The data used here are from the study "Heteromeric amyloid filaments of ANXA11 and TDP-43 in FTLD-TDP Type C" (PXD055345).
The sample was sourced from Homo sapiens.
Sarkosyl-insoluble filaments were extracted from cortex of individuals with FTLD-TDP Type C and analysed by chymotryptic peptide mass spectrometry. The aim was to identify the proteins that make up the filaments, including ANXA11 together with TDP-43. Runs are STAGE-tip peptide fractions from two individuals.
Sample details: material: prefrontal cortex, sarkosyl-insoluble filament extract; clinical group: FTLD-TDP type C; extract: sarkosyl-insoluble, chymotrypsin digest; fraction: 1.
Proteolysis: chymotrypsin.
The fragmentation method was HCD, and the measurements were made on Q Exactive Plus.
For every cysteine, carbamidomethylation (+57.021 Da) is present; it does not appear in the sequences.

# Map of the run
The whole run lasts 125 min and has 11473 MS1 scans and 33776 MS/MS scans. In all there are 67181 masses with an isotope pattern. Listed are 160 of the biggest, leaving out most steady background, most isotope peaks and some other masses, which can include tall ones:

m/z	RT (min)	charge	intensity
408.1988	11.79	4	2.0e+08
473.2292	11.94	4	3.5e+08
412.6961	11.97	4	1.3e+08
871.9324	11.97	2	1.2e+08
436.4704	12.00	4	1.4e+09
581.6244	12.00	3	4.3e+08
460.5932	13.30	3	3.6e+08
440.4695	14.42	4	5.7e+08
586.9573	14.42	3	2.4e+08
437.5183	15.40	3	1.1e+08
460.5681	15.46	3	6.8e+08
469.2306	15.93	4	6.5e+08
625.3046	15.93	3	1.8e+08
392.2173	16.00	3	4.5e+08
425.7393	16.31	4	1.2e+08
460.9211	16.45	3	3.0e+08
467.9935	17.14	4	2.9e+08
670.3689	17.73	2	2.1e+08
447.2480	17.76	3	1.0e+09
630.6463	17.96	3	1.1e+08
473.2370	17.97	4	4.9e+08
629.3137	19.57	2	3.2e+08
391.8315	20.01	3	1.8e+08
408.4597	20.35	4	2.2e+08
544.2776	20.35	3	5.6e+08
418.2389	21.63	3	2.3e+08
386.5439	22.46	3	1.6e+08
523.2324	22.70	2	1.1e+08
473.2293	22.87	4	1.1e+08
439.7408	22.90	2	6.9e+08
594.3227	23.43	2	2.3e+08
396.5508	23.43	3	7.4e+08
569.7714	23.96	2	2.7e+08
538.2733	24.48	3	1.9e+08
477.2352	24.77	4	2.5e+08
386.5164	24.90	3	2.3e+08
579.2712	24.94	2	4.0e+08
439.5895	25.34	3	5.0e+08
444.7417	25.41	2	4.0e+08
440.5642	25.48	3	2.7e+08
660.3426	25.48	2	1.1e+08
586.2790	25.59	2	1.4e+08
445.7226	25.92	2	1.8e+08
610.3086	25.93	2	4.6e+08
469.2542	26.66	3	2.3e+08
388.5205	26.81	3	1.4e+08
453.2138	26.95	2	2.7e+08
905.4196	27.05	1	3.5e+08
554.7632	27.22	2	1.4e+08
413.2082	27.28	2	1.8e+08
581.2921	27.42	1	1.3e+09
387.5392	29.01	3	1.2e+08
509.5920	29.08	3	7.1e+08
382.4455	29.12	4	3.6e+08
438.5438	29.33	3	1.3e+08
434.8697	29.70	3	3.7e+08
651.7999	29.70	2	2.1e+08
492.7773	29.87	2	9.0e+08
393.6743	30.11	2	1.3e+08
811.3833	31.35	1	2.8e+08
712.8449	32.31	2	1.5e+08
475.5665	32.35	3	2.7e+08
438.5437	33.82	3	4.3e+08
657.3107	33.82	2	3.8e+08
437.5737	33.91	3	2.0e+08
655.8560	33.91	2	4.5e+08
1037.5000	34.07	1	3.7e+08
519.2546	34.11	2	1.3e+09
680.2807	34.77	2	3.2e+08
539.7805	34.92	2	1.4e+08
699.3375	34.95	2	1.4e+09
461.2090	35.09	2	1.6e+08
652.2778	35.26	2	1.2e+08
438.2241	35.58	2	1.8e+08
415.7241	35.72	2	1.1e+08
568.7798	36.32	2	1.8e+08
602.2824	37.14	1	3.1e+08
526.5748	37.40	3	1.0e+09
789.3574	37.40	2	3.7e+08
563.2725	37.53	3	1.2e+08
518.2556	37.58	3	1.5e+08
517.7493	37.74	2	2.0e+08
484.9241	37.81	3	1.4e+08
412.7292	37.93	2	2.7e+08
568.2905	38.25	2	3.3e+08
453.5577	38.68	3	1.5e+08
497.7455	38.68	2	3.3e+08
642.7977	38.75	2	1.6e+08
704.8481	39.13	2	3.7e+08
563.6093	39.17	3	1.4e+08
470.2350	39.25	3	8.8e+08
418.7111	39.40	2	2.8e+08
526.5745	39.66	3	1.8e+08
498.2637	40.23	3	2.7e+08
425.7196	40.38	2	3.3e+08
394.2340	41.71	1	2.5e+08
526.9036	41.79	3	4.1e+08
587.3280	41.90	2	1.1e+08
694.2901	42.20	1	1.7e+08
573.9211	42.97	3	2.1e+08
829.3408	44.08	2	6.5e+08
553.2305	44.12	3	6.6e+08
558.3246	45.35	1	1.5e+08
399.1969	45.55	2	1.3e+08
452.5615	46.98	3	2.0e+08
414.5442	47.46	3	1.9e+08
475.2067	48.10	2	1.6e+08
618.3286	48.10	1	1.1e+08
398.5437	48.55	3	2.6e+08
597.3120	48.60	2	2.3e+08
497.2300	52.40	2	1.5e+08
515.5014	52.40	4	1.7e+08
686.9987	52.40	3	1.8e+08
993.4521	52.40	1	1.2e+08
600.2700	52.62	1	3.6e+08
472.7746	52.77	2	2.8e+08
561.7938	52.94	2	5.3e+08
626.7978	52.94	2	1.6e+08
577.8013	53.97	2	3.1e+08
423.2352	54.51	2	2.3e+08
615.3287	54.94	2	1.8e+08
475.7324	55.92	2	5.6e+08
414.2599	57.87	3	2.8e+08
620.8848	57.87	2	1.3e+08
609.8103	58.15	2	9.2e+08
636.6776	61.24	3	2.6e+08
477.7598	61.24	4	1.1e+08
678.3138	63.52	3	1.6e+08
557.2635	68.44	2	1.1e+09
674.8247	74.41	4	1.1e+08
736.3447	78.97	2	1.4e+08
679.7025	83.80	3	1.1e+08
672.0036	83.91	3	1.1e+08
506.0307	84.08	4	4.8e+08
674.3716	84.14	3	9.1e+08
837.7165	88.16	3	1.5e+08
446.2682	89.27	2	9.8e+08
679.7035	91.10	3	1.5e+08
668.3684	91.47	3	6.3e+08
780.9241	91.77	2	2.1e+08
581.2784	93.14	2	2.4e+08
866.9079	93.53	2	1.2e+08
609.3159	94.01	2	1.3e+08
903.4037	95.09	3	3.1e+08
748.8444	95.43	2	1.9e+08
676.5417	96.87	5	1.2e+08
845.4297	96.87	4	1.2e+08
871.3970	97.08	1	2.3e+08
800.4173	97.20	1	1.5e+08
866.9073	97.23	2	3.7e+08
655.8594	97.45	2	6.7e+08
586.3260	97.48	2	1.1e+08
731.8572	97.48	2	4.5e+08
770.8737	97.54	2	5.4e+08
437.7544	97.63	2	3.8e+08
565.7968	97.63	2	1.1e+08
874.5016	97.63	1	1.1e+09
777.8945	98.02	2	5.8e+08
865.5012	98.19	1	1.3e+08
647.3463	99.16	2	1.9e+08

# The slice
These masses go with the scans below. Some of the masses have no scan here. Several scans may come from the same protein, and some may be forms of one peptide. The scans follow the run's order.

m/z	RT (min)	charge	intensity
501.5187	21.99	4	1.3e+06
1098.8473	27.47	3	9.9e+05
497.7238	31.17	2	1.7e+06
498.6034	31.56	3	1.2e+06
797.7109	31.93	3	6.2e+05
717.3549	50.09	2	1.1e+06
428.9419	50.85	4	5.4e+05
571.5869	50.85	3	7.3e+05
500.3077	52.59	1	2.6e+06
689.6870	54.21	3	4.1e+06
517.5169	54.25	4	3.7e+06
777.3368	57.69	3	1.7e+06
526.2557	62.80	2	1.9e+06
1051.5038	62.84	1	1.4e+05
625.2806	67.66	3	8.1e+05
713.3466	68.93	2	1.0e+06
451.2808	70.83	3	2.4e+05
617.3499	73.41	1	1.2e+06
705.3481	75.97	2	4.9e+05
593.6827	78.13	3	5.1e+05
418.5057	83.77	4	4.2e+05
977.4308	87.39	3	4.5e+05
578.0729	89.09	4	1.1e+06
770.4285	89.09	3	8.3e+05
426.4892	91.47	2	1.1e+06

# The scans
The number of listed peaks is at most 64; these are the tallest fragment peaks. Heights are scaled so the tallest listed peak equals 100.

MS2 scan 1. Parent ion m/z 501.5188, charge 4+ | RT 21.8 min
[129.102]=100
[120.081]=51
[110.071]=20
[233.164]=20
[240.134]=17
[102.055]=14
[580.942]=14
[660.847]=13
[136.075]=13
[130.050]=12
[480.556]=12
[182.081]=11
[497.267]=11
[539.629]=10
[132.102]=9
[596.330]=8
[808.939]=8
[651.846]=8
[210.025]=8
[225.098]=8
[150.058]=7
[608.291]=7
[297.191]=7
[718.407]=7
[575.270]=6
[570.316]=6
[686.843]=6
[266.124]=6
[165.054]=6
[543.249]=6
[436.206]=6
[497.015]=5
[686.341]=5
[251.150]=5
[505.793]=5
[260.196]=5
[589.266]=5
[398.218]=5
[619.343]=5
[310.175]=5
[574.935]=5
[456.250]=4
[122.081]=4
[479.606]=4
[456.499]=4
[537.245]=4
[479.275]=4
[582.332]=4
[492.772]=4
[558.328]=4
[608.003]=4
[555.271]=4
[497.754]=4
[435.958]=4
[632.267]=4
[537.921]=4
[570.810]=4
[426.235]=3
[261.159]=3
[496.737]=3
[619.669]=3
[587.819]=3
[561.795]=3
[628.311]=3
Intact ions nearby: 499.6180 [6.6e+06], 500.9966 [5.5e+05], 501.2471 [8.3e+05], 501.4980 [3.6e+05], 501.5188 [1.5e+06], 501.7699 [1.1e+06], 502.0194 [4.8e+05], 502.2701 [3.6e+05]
Likeliest peptide: not identified

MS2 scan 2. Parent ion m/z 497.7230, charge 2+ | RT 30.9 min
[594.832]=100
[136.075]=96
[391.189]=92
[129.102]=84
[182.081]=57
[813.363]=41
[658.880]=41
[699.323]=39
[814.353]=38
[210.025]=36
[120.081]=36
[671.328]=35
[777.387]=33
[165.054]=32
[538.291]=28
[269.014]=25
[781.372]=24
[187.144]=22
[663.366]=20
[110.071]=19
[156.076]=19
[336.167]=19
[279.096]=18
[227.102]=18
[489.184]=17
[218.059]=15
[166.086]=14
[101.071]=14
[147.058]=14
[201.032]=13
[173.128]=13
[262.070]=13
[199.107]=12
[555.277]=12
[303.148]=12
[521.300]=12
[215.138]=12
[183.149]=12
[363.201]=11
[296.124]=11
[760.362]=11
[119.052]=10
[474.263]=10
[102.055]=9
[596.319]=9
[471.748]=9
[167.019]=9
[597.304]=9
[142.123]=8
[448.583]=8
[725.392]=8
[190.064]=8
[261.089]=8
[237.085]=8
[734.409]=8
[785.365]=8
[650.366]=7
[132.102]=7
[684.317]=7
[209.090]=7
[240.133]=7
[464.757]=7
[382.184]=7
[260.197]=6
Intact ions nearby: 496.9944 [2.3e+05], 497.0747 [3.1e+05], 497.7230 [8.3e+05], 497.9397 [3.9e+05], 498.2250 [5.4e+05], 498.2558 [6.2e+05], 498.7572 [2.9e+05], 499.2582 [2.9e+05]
Likeliest peptide: GCDRPINY
How sure: 95%
Ions assigned: imm(Y) = 136.075, y1 = 182.081, b7 = 813.363, b6 = 699.323, a6 = 671.328, y6 = 777.387, y2-NH3 = 279.096, b4 = 489.184, b2 = 218.059, y2 = 296.124, y6-NH3 = 760.362, a2 = 190.064, a7 = 785.365

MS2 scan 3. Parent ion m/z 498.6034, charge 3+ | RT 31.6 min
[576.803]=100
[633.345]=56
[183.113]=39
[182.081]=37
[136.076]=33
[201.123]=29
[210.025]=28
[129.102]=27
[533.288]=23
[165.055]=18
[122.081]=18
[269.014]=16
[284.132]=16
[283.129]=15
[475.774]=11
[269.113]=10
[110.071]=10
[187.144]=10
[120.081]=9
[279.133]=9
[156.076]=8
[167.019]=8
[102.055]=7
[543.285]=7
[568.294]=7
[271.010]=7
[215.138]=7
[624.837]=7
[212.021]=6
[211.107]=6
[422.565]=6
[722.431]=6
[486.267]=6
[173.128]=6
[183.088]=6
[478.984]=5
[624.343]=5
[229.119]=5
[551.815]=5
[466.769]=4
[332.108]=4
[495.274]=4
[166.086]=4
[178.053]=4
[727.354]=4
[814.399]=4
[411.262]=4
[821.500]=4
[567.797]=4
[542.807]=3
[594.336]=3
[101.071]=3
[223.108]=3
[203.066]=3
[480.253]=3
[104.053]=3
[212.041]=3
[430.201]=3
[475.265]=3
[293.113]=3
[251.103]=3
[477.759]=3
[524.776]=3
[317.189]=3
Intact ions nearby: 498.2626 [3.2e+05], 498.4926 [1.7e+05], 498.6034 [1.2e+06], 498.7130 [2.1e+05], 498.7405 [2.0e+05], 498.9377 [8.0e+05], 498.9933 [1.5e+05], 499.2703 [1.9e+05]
Likeliest peptide: EVLSDEVKRKQY
How sure: 99%
Ions assigned: y9 2+ = 576.803, y10 2+ = 633.345, y1 = 182.081, imm(Y) = 136.076, a2 = 201.123, y8 2+ = 533.288, y7 2+ = 475.774, a1 = 102.055, y9-NH3 2+ = 568.294, y10-NH3 2+ = 624.837, b2-H2O = 211.107, y10 3+ = 422.565, y5 = 722.431, y10-H2O 2+ = 624.343, b2 = 229.119, y7-H2O 2+ = 466.769, int. SDE = 332.108, y6 = 821.500, y9-H2O 2+ = 567.797, y4 = 594.336, imm(Q) = 101.071, int. SD = 203.066, y2-NH3 = 293.113, y8-NH3 2+ = 524.776

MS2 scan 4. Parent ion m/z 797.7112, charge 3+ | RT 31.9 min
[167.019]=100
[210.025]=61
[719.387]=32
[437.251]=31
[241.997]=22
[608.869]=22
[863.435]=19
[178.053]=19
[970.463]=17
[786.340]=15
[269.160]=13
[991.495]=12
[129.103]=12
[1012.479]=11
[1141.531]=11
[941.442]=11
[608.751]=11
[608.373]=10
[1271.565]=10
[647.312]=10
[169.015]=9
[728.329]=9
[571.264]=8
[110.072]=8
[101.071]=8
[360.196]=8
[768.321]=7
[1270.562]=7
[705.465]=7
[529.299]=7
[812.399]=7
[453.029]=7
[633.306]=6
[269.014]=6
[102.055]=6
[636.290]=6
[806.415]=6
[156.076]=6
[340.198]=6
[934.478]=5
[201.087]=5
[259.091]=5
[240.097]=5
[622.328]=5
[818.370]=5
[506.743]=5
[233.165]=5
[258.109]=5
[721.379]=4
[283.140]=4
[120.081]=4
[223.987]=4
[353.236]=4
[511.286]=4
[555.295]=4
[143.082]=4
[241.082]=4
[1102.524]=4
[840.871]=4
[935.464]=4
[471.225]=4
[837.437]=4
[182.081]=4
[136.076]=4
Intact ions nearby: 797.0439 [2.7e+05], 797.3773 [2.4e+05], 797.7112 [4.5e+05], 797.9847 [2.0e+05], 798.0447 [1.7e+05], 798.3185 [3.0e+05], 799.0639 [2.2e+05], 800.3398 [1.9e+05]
Likeliest peptide: AAQQRQEEAEEQGAGSPGQPAHL as its M+2 isotope
How sure: 99%
Ions assigned: y7 = 719.387, y4 = 437.251, y9 = 863.435, y2 = 269.160, y11 = 991.495, b9 = 1012.479, b10 = 1141.531, b8 = 941.442, b11 isotope = 1271.565, b13 2+ = 728.329, b10 2+ = 571.264, imm(H) = 110.072, imm(Q) = 101.071, y7 2+ = 360.196, b11 = 1270.562, b7 = 812.399, imm(E) = 102.055, y8 = 806.415, y3 = 340.198, y10 = 934.478, y6 = 622.328, b9 2+ = 506.743, int. PGQ = 283.140, b5 = 555.295, b2 = 143.082, y12-NH3 = 1102.524, b8 2+ = 471.225

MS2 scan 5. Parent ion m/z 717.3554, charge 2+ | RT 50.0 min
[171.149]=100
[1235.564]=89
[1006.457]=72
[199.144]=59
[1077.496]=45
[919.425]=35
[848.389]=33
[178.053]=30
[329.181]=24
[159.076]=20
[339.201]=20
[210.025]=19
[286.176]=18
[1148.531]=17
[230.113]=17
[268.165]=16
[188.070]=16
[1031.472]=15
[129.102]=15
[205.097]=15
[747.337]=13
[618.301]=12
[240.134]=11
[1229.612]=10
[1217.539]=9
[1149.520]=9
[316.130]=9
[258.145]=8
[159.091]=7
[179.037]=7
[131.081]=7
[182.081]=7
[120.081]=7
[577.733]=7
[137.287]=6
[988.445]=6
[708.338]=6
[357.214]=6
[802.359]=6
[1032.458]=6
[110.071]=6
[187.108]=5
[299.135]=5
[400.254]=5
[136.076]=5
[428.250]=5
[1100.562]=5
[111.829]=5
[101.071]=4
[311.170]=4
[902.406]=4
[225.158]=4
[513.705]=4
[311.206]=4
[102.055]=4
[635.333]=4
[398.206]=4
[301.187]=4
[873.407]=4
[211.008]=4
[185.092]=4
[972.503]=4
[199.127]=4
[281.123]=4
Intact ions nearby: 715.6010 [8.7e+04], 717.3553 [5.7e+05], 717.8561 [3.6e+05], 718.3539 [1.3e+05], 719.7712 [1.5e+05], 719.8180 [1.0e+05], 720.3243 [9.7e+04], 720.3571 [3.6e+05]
Likeliest peptide: VVSAASATERQEW
How sure: 99%
Ions assigned: a2 = 171.149, y11 = 1235.564, y8 = 1006.457, b2 = 199.144, y9 = 1077.496, y7 = 919.425, y6 = 848.389, int. VSAA = 329.181, int. SA = 159.076, b4-H2O = 339.201, b3 = 286.176, y10 = 1148.531, int. SAA = 230.113, b3-H2O = 268.165, y1 = 205.097, y5 = 747.337, y4 = 618.301, int. VSA-H2O = 240.134, b12 = 1229.612, y2-H2O = 316.130, int. VSA = 258.145, imm(W) = 159.091, int. SA-CO = 131.081, y8-H2O = 988.445, b4 = 357.214, int. VS = 187.108, a5 = 400.254, b5 = 428.250, b11 = 1100.562, imm(Q) = 101.071, y7-NH3 = 902.406, imm(E) = 102.055, b10 = 972.503

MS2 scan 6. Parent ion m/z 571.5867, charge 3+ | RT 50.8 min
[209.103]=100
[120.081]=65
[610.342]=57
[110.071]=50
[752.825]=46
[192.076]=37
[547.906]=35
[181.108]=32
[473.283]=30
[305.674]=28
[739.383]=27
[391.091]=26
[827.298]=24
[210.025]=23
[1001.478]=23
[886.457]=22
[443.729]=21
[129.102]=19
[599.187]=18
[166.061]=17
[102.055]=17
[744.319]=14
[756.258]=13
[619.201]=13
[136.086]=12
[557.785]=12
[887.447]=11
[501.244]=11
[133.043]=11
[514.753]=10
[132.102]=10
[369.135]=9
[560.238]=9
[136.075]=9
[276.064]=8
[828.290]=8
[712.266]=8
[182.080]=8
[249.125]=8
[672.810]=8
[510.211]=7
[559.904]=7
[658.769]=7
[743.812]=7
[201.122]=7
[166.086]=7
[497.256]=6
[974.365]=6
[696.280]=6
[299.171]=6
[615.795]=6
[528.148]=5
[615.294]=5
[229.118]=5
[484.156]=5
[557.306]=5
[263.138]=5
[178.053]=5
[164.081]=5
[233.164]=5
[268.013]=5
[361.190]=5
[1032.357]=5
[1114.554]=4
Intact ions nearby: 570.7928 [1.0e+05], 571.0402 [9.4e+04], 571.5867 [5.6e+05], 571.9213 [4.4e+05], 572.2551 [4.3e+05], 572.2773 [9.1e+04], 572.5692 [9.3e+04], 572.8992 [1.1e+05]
Likeliest peptide: AHCDDLDFEHRQGL
How sure: 99%
Ions assigned: b2 = 209.103, imm(F) = 120.081, y5 = 610.342, imm(H) = 110.071, y12 2+ = 752.825, y13 3+ = 547.906, a2 = 181.108, y4 = 473.283, y5 2+ = 305.674, y6 = 739.383, int. CDD = 391.091, b7 = 827.298, y8 = 1001.478, y7 = 886.457, y7 2+ = 443.729, b5 = 599.187, imm(E) = 102.055, y12-NH3 2+ = 744.319, y9 2+ = 557.785, y8 2+ = 501.244, imm(C(cam)) = 133.043, y1 = 132.102, b3 = 369.135, int. CD = 276.064, b6 = 712.266, y11 2+ = 672.810, int. DL-CO = 201.122, b8 = 974.365, y3-H2O = 299.171, y10 2+ isotope = 615.795, int. HCDD = 528.148, y10 2+ = 615.294, int. DL = 229.118, b4 = 484.156, y6-H2O 2+ = 361.190, y9 = 1114.554

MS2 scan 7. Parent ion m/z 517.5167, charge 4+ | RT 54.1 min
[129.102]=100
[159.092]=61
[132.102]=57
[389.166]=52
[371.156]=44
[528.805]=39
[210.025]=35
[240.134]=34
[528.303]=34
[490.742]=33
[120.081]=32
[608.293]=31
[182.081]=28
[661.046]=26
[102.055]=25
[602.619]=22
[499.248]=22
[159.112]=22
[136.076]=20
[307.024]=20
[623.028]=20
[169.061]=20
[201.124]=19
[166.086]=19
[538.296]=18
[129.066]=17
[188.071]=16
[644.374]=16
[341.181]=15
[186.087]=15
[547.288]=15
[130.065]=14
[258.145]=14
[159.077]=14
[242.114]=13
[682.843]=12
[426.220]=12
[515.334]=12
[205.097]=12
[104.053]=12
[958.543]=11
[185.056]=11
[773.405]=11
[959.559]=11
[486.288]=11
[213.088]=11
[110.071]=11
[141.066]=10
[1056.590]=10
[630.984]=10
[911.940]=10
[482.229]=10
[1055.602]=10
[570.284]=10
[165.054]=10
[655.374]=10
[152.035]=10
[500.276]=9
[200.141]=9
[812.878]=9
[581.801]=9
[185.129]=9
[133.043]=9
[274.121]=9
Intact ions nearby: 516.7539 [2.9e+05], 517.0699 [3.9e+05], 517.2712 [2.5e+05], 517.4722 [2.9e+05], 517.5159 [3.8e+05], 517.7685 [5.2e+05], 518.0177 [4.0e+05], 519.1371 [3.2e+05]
Likeliest peptide: KAVTEQGHELSNEERNLL
How sure: 99%
Ions assigned: y1 = 132.102, b9 2+ = 490.742, b16 3+ = 608.293, imm(E) = 102.055, y5 = 644.374, b10 2+ = 547.288, b8 2+ = 426.220, y4 = 515.334, y6 = 773.405, imm(H) = 110.071, b16 2+ = 911.940, b9-NH3 2+ = 482.229, b15 3+ = 570.284, b2 = 200.141, b11-H2O 2+ = 581.801

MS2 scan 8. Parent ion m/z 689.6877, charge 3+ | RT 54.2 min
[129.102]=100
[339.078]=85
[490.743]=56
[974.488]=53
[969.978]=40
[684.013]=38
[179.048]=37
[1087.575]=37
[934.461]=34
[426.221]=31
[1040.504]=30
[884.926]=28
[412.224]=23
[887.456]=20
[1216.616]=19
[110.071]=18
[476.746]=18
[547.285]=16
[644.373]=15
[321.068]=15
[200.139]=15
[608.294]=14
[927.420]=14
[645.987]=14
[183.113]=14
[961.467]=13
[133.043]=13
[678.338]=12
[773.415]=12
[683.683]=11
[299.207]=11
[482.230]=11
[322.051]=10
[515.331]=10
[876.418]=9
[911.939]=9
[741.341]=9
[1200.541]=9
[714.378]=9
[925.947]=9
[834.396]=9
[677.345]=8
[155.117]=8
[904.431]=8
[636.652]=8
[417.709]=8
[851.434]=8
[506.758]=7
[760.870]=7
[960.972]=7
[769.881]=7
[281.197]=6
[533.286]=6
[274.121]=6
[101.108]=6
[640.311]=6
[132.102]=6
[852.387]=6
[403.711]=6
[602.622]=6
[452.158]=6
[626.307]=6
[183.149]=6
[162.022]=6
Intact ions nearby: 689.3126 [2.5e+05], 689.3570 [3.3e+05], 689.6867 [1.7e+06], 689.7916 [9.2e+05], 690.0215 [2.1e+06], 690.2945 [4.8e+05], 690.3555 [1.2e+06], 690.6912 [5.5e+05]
Same neutral mass as scan 7, at another charge and at about the same time. Shared peaks include scan 7's b8 2+, b9 2+, b10 2+, b16 2+, y1, y4, y5 and y6.
Likeliest peptide: KAVTEQGHELSNEERNLL
How sure: 99%
Ions assigned: b9 2+ = 490.743, y8 = 974.488, y17 2+ = 969.978, parent-NH3 3+ = 684.013, y9 = 1087.575, y16 2+ = 934.461, b8 2+ = 426.221, y15 2+ = 884.926, y7 = 887.456, y10 = 1216.616, imm(H) = 110.071, b10 2+ = 547.285, y5 = 644.373, b2 = 200.139, b2-NH3 = 183.113, y17-NH3 2+ = 961.467, y6 = 773.415, parent-H2O 3+ = 683.683, b3 = 299.207, b9-NH3 2+ = 482.230, y4 = 515.331, y15-NH3 2+ = 876.418, b16 2+ = 911.939, b7 = 714.378, y16-NH3 2+ = 925.947, y14 2+ = 834.396, y11 2+ = 677.345, b8-NH3 2+ = 417.709, b8 = 851.434, y13-H2O 2+ = 760.870, y17-H2O 2+ = 960.972, y13 2+ = 769.881, b3-H2O = 281.197, a1 = 101.108, y1 = 132.102

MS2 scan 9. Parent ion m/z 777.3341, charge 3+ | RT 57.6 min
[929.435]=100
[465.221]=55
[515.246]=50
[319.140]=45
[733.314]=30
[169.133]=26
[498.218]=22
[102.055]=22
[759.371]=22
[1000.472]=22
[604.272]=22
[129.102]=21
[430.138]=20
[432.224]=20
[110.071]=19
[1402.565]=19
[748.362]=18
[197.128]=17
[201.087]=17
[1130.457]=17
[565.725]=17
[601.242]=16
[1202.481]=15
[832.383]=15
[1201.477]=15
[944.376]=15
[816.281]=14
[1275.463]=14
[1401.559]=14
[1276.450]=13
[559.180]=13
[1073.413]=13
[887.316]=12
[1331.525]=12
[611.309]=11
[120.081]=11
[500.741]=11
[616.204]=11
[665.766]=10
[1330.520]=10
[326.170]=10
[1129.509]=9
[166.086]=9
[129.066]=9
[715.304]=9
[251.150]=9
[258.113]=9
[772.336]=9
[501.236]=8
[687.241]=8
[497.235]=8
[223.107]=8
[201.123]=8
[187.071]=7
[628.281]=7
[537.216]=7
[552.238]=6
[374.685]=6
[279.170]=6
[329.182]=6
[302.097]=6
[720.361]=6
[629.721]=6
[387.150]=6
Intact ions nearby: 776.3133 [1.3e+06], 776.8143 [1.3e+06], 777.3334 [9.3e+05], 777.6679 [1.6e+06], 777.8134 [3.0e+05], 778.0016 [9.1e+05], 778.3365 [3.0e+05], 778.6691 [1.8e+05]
Likeliest peptide: KAEGEPCGDEGAEAPVEGDIHY
How sure: 99%
Ions assigned: y8 = 929.435, y8 2+ = 465.221, b5 = 515.246, y2 = 319.140, y6 = 733.314, int. PV-CO = 169.133, b5-NH3 = 498.218, imm(E) = 102.055, y9 = 1000.472, y5 = 604.272, int. PCGD = 430.138, y3 = 432.224, imm(H) = 110.071, b14 isotope = 1402.565, int. PV = 197.128, int. AE = 201.087, b11 2+ = 565.725, b12 2+ = 601.242, b12 isotope = 1202.481, y7 = 832.383, b12 = 1201.477, b9 = 944.376, b14 = 1401.559, int. PCGDE = 559.180, b10 = 1073.413, b13 isotope = 1331.525, y9 2+ = 500.741, int. PCGDEG = 616.204, b13 2+ = 665.766, b13 = 1330.520, int. PVE = 326.170, y10 = 1129.509, int. GA = 129.066, y6-H2O = 715.304, int. IH = 251.150, b7 = 772.336, b5-H2O = 497.235, int. EG = 187.071, b10 2+ = 537.216, b3 = 329.182, int. GDE = 302.097, int. AEGE = 387.150

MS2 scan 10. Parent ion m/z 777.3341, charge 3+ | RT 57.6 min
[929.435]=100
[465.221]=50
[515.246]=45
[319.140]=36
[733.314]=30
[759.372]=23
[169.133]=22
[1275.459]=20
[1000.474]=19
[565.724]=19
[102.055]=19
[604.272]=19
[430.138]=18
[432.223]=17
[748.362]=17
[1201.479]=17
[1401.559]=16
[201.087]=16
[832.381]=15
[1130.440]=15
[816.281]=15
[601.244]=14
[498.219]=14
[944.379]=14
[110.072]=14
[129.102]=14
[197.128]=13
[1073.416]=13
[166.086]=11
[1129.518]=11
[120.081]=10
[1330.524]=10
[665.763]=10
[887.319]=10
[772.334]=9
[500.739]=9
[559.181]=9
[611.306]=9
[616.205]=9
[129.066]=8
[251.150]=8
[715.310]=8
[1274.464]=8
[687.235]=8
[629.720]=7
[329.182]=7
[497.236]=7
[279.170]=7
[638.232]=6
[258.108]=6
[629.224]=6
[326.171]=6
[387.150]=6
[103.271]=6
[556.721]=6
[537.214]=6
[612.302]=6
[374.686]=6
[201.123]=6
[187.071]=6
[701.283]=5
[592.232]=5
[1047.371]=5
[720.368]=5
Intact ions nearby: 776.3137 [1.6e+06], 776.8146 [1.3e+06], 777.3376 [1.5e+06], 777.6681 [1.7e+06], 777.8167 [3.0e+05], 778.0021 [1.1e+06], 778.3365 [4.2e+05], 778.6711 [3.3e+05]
Same precursor as scan 9 and at about the same time. Shared peaks include that scan's y5, y6, y7, y8, y8 2+, y9, y9 2+ and y10.
Likeliest peptide: KAEGEPCGDEGAEAPVEGDIHY
How sure: 99%
Ions assigned: y8 = 929.435, y8 2+ = 465.221, b5 = 515.246, y2 = 319.140, y6 = 733.314, int. PV-CO = 169.133, y9 = 1000.474, b11 2+ = 565.724, imm(E) = 102.055, y5 = 604.272, int. PCGD = 430.138, y3 = 432.223, b12 = 1201.479, b14 = 1401.559, int. AE = 201.087, y7 = 832.381, b11 = 1130.440, b12 2+ = 601.244, b5-NH3 = 498.219, b9 = 944.379, imm(H) = 110.072, int. PV = 197.128, b10 = 1073.416, y10 = 1129.518, b13 = 1330.524, b13 2+ = 665.763, b7 = 772.334, y9 2+ = 500.739, int. PCGDE = 559.181, int. PVEGDI = 611.306, int. PCGDEG = 616.205, int. GA = 129.066, int. IH = 251.150, y6-H2O = 715.310, b3 = 329.182, b5-H2O = 497.236, int. AEG = 258.108, int. PVE = 326.171, int. AEGE = 387.150, b11-H2O 2+ = 556.721, b10 2+ = 537.214, b6 = 612.302, int. EG = 187.071, b14 2+ = 701.283, b12-H2O 2+ = 592.232

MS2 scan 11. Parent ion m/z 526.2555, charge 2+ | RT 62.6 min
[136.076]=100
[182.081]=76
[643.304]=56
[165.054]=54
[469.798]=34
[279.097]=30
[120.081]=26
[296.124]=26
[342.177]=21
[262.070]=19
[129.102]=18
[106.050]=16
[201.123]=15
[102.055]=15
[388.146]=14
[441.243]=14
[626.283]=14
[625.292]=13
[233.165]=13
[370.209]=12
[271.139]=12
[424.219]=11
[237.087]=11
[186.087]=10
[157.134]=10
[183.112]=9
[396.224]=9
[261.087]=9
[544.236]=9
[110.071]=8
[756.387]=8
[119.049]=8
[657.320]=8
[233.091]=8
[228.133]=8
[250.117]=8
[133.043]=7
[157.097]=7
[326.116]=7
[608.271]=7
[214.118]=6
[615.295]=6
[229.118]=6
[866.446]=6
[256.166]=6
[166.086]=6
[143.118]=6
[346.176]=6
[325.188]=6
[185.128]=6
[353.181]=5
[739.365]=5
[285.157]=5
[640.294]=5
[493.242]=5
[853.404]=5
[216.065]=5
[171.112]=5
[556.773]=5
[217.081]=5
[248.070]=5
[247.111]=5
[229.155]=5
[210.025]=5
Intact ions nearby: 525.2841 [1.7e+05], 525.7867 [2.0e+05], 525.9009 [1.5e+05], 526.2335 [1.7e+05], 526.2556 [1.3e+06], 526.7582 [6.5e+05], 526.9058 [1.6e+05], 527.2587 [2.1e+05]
Likeliest peptide: VGVNASDINY
How sure: 99%
Ions assigned: imm(Y) = 136.076, y1 = 182.081, b7 = 643.304, y2-NH3 = 279.097, y2 = 296.124, int. GVNA = 342.177, a2 = 129.102, int. DI-CO = 201.123, int. NASD = 388.146, b5 = 441.243, b7-NH3 = 626.283, b7-H2O = 625.292, b4 = 370.209, int. GVN = 271.139, b5-NH3 = 424.219, int. NA = 186.087, b8 = 756.387, int. IN = 228.133, b2 = 157.097, int. VN = 214.118, int. DI = 229.118, b3 = 256.166, b4-NH3 = 353.181, b8-NH3 = 739.365, int. VNA = 285.157, b9-NH3 = 853.404

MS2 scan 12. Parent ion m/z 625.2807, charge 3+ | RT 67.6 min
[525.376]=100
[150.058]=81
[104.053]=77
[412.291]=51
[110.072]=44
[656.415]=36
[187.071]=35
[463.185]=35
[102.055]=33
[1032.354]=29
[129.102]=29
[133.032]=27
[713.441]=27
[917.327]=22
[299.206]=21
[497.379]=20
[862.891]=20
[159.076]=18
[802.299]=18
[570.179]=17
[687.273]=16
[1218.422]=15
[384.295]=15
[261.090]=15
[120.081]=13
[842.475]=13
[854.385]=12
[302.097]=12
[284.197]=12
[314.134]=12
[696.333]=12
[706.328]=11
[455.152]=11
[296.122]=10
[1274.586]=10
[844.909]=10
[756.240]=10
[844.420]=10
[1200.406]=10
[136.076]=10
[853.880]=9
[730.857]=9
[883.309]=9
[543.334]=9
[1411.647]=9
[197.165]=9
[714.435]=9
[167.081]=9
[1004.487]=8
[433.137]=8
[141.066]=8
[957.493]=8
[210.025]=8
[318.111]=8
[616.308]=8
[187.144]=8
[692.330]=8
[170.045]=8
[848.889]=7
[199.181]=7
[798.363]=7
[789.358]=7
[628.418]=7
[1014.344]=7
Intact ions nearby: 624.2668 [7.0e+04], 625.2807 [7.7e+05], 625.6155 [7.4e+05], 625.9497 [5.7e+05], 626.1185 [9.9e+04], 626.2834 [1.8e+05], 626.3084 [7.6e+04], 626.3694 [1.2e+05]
Likeliest peptide: KGIIIMGEDDDSHPSEM
How sure: 99%
Ions assigned: b5 = 525.376, y1 = 150.058, imm(M) = 104.053, b4 = 412.291, imm(H) = 110.072, b6 = 656.415, int. GE = 187.071, y4 = 463.185, imm(E) = 102.055, y9 = 1032.354, b7 = 713.441, y8 = 917.327, b3 = 299.206, a5 = 497.379, b16 2+ = 862.891, int. GE-CO = 159.076, y7 = 802.299, y6 = 687.273, y11 = 1218.422, a4 = 384.295, y2-H2O = 261.090, b8 = 842.475, b16-NH3 2+ = 854.385, int. GED = 302.097, int. GII = 284.197, int. PSE = 314.134, b13 2+ = 706.328, int. DDSH = 455.152, int. PSE-H2O = 296.122, b12 = 1274.586, y11-H2O = 1200.406, b16-H2O 2+ = 853.880, b13 = 1411.647, int. MGED = 433.137, b9 = 957.493, int. MGE = 318.111, b15 2+ = 798.363, b15-H2O 2+ = 789.358, a6 = 628.418, y9-H2O = 1014.344

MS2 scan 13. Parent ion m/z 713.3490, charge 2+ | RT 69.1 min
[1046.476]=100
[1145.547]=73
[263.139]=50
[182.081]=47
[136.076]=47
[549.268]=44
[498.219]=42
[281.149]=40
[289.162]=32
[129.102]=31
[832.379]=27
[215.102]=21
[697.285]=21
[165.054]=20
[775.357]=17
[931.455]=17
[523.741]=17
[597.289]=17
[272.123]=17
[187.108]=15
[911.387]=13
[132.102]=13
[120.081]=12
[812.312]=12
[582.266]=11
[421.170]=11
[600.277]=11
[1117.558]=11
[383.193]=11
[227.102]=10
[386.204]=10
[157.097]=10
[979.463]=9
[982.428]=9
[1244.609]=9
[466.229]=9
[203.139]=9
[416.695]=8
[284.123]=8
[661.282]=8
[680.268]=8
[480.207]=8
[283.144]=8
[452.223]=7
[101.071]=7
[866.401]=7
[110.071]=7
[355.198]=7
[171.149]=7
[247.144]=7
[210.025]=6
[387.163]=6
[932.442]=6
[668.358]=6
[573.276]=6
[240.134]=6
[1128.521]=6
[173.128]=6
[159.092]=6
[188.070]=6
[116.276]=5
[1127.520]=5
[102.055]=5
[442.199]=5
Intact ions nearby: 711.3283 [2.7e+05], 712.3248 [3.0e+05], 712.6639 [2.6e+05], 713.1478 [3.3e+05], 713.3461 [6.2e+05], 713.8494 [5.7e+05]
Likeliest peptide: KQEYPEGVDVVY
How sure: 99%
Ions assigned: b9 = 1046.476, b10 = 1145.547, y2-H2O = 263.139, y1 = 182.081, imm(Y) = 136.076, b4 = 549.268, int. PEGVD = 498.219, y2 = 281.149, int. GV-CO = 129.102, b7 = 832.379, int. VD = 215.102, b6 = 775.357, b8 = 931.455, b9 2+ = 523.741, int. PEGVDV = 597.289, int. GVD = 272.123, int. VD-CO = 187.108, int. QEY = 421.170, a10 = 1117.558, int. PEGV = 383.193, int. PE = 227.102, b3 = 386.204, int. GV = 157.097, b11 = 1244.609, b8 2+ = 466.229, b7 2+ = 416.695, int. PEG = 284.123, imm(Q) = 101.071, b10 2+ = 573.276, b2-NH3 = 240.134, b10-NH3 = 1128.521, b10-H2O = 1127.520, imm(E) = 102.055

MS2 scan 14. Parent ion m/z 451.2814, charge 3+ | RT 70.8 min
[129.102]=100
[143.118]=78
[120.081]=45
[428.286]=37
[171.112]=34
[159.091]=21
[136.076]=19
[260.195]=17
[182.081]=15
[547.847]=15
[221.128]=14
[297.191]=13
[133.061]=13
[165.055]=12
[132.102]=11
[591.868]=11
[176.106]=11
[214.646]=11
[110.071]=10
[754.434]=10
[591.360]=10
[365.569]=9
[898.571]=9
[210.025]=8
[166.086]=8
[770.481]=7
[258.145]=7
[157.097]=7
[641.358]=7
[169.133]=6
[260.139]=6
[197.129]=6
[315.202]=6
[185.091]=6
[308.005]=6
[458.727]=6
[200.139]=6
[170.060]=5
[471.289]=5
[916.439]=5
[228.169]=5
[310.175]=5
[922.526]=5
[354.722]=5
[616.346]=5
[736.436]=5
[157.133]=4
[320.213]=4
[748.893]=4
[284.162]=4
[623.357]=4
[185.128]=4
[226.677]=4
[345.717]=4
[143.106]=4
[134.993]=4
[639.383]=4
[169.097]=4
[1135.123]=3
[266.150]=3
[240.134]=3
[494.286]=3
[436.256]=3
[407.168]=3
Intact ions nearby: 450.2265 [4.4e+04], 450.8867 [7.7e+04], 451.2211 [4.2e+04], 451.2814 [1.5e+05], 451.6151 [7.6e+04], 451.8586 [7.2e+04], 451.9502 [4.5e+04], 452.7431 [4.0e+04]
Likeliest peptide: GLSPVKAGTLPAKL
How sure: 98%
Ions assigned: a2 = 143.118, y4 = 428.286, b2 = 171.112, y2 = 260.195, y11 2+ = 547.847, int. PAK = 297.191, y1 = 132.102, y12 2+ isotope = 591.868, y4 2+ = 214.646, y12 2+ = 591.360, y11 3+ = 365.569, y9 = 898.571, y8 = 770.481, b3 = 258.145, int. SPV = 284.162, y13-NH3 2+ = 639.383, int. SPV-H2O = 266.150, b3-H2O = 240.134, b5-H2O = 436.256

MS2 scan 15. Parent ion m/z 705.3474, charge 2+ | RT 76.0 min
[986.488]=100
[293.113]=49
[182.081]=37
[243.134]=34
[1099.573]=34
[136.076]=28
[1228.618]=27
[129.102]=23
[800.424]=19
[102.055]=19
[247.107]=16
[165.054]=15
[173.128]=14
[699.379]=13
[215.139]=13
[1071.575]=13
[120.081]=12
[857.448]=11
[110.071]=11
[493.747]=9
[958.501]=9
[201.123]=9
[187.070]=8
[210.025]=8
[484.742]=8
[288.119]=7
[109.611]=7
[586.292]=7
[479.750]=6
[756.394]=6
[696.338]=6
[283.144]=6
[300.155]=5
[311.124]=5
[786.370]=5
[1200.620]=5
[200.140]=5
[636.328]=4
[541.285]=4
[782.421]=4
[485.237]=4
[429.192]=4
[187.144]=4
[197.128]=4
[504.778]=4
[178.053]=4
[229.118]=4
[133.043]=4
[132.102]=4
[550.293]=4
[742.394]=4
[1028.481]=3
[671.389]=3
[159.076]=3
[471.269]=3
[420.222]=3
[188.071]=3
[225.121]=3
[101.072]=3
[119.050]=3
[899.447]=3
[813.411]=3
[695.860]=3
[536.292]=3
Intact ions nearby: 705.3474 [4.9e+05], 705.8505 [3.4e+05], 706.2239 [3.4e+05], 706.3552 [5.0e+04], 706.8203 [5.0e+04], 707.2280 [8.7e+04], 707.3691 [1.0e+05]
Likeliest peptide: SLNRDLTGELEY
How sure: 99%
Ions assigned: b9 = 986.488, y2-H2O = 293.113, y1 = 182.081, int. EL = 243.134, b10 = 1099.573, imm(Y) = 136.076, b11 = 1228.618, b7 = 800.424, imm(E) = 102.055, a2 = 173.128, b6 = 699.379, int. LT = 215.139, a10 = 1071.575, b8 = 857.448, b9 2+ = 493.747, a9 = 958.501, b2 = 201.123, int. GE = 187.070, b9-H2O 2+ = 484.742, int. TGE = 288.119, b5 = 586.292, parent-H2O 2+ = 696.338, int. GEL = 300.155, y2 = 311.124, a11 = 1200.620, b10-H2O 2+ = 541.285, b7-H2O = 782.421, b9-NH3 2+ = 485.237, int. LT-CO = 187.144, int. LT-H2O = 197.128, int. DL = 229.118, b10 2+ = 550.293, int. TG = 159.076, b4 = 471.269, b8-H2O 2+ = 420.222, int. EL-H2O = 225.121

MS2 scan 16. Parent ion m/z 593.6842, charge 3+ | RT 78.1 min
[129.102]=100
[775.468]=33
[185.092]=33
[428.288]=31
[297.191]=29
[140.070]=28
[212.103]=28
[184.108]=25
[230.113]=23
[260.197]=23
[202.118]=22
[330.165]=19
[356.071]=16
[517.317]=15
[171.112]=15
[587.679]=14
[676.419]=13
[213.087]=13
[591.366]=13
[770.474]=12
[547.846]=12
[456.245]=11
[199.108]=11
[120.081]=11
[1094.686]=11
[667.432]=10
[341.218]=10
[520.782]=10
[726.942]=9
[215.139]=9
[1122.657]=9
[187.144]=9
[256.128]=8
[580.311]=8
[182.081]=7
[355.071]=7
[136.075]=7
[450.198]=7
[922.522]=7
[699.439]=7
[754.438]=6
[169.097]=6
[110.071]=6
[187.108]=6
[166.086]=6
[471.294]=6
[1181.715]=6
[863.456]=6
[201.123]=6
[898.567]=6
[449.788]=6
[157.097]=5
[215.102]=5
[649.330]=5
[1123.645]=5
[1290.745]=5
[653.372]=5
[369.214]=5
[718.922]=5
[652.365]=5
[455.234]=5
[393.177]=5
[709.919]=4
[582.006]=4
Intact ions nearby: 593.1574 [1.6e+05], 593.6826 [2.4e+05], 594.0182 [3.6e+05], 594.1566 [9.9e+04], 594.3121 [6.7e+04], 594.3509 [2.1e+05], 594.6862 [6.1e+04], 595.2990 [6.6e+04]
Relative to scan 14, this peptide measures about 427.21 Da heavier. Shared peaks include scan 14's y2, y4, y8, y9, y11 2+ and y12 2+.
Likeliest peptide: QTPTGLSPVKAGTLPAKL
How sure: 99%
Ions assigned: y16 2+ = 775.468, y4 = 428.288, int. PAK = 297.191, b2-H2O = 212.103, b2 = 230.113, y2 = 260.197, a2 = 202.118, y16 3+ = 517.317, parent-H2O 3+ = 587.679, y14 2+ = 676.419, b2-NH3 = 213.087, y12 2+ = 591.366, y8 = 770.474, y11 2+ = 547.846, int. PTGLS = 456.245, y11 = 1094.686, y7-H2O 2+ = 341.218, y15 2+ = 726.942, int. PTG = 256.128, b6-H2O = 580.311, y7 = 699.439, y12 = 1181.715, b9-H2O = 863.456, y9 = 898.567, y9 2+ = 449.788, int. PTGL = 369.214

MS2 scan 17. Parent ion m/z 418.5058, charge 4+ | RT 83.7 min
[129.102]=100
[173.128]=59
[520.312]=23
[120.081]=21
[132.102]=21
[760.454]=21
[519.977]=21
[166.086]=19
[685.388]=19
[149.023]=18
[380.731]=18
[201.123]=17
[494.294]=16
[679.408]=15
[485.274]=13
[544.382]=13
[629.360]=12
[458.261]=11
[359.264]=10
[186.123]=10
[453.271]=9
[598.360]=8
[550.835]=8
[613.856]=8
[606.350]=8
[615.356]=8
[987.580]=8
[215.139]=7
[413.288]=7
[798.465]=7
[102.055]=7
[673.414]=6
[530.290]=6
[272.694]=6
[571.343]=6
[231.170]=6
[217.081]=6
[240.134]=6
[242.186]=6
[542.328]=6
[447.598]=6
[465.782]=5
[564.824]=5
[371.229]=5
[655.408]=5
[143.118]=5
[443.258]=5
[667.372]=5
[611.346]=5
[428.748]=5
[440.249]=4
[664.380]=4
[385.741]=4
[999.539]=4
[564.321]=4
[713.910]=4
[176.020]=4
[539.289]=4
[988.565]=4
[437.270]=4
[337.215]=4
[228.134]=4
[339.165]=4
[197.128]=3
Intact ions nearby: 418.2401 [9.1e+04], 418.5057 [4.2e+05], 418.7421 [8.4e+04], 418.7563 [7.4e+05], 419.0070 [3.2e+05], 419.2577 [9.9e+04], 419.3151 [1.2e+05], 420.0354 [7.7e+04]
Likeliest peptide: ISLKELGGLSEGKKVL
How sure: 99%
Ions assigned: a2 = 173.128, y15 3+ isotope = 520.312, y1 = 132.102, y7 = 760.454, y15 3+ = 519.977, y7 2+ = 380.731, b2 = 201.123, y10 2+ = 494.294, y13 2+ = 679.408, y5 = 544.382, int. SLKE = 458.261, y3 = 359.264, int. GK = 186.123, y13 3+ = 453.271, y11 2+ = 550.835, y12-H2O 2+ = 606.350, y12 2+ = 615.356, y10 = 987.580, int. GKKV = 413.288, b8 = 798.465, imm(E) = 102.055, y6 = 673.414, y5 2+ = 272.694, b5 = 571.343, y2 = 231.170, int. SE = 217.081, int. LK = 242.186, y11-NH3 2+ = 542.328, y9 2+ = 465.782, b11 2+ isotope = 564.824, b7 2+ = 371.229, y6-H2O = 655.408, int. EGKK = 443.258, b11 2+ = 564.321, y8 2+ = 437.270, y6 2+ = 337.215, int. LGG = 228.134

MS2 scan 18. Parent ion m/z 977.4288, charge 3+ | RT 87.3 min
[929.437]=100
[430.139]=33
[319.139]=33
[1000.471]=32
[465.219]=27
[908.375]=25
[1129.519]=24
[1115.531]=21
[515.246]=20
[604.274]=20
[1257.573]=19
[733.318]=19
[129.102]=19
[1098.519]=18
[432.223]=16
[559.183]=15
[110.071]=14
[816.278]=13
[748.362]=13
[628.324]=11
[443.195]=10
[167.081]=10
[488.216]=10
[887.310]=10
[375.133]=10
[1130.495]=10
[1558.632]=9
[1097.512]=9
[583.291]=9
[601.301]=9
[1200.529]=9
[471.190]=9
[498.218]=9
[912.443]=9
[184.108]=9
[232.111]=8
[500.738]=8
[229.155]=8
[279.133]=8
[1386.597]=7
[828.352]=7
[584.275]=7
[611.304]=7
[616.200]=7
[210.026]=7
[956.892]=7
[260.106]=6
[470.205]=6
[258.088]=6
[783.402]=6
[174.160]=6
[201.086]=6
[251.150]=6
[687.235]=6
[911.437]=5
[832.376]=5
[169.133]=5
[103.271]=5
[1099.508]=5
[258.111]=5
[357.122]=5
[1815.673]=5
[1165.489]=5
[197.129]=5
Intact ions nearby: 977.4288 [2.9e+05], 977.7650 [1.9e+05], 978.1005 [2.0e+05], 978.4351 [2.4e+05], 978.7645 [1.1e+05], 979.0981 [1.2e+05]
Compared with scan 9, this peptide measures about 600.28 Da heavier. Shared peaks include that scan's y5, y6, y7, y8, y8 2+, y9, y9 2+ and y10. Moved by the same mass: scan 9's b5 to 1115.531 (b10 here).
Likeliest peptide: QMDILKAEGEPCGDEGAEAPVEGDIHY
How sure: 99%
Ions assigned: y8 = 929.437, int. PCGD = 430.139, y2 = 319.139, y9 = 1000.471, y8 2+ = 465.219, y17 2+ = 908.375, y10 = 1129.519, b10 = 1115.531, y5 = 604.274, y12 = 1257.573, y6 = 733.318, b10-NH3 = 1098.519, y3 = 432.223, int. PCGDE = 559.183, imm(H) = 110.071, b4 = 488.216, b3 = 375.133, b10-H2O = 1097.512, b5-H2O = 583.291, b5 = 601.301, b4-NH3 = 471.190, int. PVEGD = 498.218, b8-NH3 = 912.443, a2 = 232.111, y9 2+ = 500.738, y13 = 1386.597, b15-H2O 2+ = 828.352, b5-NH3 = 584.275, int. PVEGDI = 611.304, int. PCGDEG = 616.200, b18-H2O 2+ = 956.892, b2 = 260.106, b4-H2O = 470.205, int. PC = 258.088, b7-NH3 = 783.402, int. AE = 201.086, int. IH = 251.150, y8-H2O = 911.437, y7 = 832.376, int. PV-CO = 169.133, b21 2+ = 1099.508, b3-H2O = 357.122, y22 2+ = 1165.489, int. PV = 197.129

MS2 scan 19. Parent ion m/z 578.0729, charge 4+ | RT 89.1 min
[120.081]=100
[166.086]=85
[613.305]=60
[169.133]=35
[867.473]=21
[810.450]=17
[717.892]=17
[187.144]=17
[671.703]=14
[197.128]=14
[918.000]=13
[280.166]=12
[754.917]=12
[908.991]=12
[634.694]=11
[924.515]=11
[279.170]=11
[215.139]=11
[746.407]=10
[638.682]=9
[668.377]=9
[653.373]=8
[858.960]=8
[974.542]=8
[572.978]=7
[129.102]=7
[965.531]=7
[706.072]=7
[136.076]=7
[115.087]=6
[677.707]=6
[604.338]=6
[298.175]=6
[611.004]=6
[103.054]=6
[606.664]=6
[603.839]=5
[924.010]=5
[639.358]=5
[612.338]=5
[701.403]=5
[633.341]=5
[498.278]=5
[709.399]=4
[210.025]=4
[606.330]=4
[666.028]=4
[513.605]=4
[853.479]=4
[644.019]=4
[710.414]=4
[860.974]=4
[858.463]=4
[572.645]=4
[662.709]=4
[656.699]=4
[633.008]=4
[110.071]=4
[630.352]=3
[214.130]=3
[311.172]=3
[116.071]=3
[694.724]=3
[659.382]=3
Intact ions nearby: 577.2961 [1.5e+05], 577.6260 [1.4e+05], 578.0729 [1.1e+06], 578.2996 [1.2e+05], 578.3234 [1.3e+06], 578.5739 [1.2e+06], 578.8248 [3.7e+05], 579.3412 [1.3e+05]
Likeliest peptide: GRVGQDPVLRQVEGKNPVTIF
How sure: 99%
Ions assigned: imm(F) = 120.081, y1 = 166.086, b6 = 613.305, int. PV-CO = 169.133, b16 2+ = 867.473, b15 2+ = 810.450, b13 2+ = 717.892, int. TI-CO = 187.144, int. PV = 197.128, int. PVT-H2O = 280.166, y2 = 279.170, int. TI = 215.139, b14 2+ = 746.407, b12 2+ = 653.373, b16-NH3 2+ = 858.960, b18 2+ = 965.531, b19 3+ = 677.707, b11 2+ isotope = 604.338, int. PVT = 298.175, b17 3+ = 611.004, b11 2+ = 603.839, b5 = 498.278, b18 3+ = 644.019, y8-NH3 = 858.463, b2 = 214.130, int. NPV = 311.172

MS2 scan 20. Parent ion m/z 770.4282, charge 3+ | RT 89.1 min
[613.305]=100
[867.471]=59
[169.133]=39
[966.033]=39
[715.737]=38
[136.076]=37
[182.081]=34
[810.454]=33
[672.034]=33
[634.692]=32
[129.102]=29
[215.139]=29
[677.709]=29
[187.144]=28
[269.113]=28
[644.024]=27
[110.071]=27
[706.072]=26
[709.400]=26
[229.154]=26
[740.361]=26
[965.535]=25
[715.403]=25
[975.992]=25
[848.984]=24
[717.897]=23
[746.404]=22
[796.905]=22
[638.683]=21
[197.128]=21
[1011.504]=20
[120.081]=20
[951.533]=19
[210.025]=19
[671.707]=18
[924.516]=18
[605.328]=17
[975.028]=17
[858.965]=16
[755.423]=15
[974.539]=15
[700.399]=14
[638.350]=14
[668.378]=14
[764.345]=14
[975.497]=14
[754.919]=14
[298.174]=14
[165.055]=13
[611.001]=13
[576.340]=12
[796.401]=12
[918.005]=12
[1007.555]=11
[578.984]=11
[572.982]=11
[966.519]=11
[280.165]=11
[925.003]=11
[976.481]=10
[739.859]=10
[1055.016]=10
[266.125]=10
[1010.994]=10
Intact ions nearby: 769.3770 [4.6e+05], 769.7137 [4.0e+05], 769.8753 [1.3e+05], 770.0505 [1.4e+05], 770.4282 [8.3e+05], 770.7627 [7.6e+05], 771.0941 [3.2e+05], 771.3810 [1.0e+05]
Same neutral mass as scan 19, in a different charge state and at about the same time. The peaks in common include scan 19's b6, b13 2+, b14 2+, b15 2+, b16 2+ and b18 2+.
Likeliest peptide: GRVGQDPVLRQVEGKNPVTIF
How sure: 90%
Ions assigned: b6 = 613.305, b16 2+ = 867.471, b18 2+ isotope = 966.033, b15 2+ = 810.454, b18 2+ = 965.535, y15 2+ = 848.984, b13 2+ = 717.897, b14 2+ = 746.404, imm(F) = 120.081, b16-NH3 2+ = 858.965, int. PVT = 298.174, y5 = 576.340, b19-NH3 2+ = 1007.555, int. PVT-H2O = 280.165

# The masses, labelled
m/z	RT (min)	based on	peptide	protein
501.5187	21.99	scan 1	unknown	-
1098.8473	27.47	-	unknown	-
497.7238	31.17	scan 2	GCDRPINY	PTGR3
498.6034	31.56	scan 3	EVLSDEVKRKQY	DNAJA3
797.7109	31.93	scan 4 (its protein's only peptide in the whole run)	AAQQRQEEAEEQGAGSPGQPAHL as its M+2 isotope	PLEKHF1 (rests on one peptide)
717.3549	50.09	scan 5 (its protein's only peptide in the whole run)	VVSAASATERQEW	PLEKHF1 (rests on one peptide)
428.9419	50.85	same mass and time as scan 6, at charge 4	AHCDDLDFEHRQGL	SLC32A1
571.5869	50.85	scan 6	AHCDDLDFEHRQGL	SLC32A1
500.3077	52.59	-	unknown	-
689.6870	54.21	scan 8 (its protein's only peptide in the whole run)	KAVTEQGHELSNEERNLL	YWHAB (rests on one peptide)
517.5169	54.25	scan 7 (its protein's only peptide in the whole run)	KAVTEQGHELSNEERNLL	YWHAB (rests on one peptide)
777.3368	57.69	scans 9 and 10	KAEGEPCGDEGAEAPVEGDIHY	SLC32A1
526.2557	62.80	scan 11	VGVNASDINY	PTGR3
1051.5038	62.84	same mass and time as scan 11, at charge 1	VGVNASDINY	PTGR3
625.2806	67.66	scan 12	KGIIIMGEDDDSHPSEM	PITHD1
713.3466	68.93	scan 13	KQEYPEGVDVVY	PTGR3
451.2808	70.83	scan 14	GLSPVKAGTLPAKL	PTGR3
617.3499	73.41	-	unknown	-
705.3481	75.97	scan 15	SLNRDLTGELEY	PITHD1
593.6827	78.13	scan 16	QTPTGLSPVKAGTLPAKL	PTGR3
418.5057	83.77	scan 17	ISLKELGGLSEGKKVL	PTGR3
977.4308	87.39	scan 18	QMDILKAEGEPCGDEGAEAPVEGDIHY	SLC32A1
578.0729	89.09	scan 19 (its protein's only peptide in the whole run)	GRVGQDPVLRQVEGKNPVTIF	SSBP1 (rests on one peptide)
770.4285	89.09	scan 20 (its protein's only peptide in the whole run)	GRVGQDPVLRQVEGKNPVTIF	SSBP1 (rests on one peptide)
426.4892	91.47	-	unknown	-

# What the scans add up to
- Scans 2, 11, 13, 14, 16 and 17: 6 peptides of Prostaglandin reductase 3 (PTGR3, Q8N4Q0). These scans cover residues 72-81, 162-177, 217-224, 234-245 and 276-293 of its 377 residues.
- Scans 4 and 5: 2 peptides of Pleckstrin homology domain-containing family F member 1 (PLEKHF1, Q96S99). These scans cover residues 110-122 and 212-234 of its 279 residues.
- Scans 6, 9, 10 and 18: 3 peptides of Vesicular inhibitory amino acid transporter (SLC32A1, Q9H598). These scans cover residues 45-85 of its 525 residues.
- Scans 12 and 15: 2 peptides of PITH domain-containing protein 1 (PITHD1, Q9GZP4). These scans cover residues 89-105 and 128-139 of its 211 residues.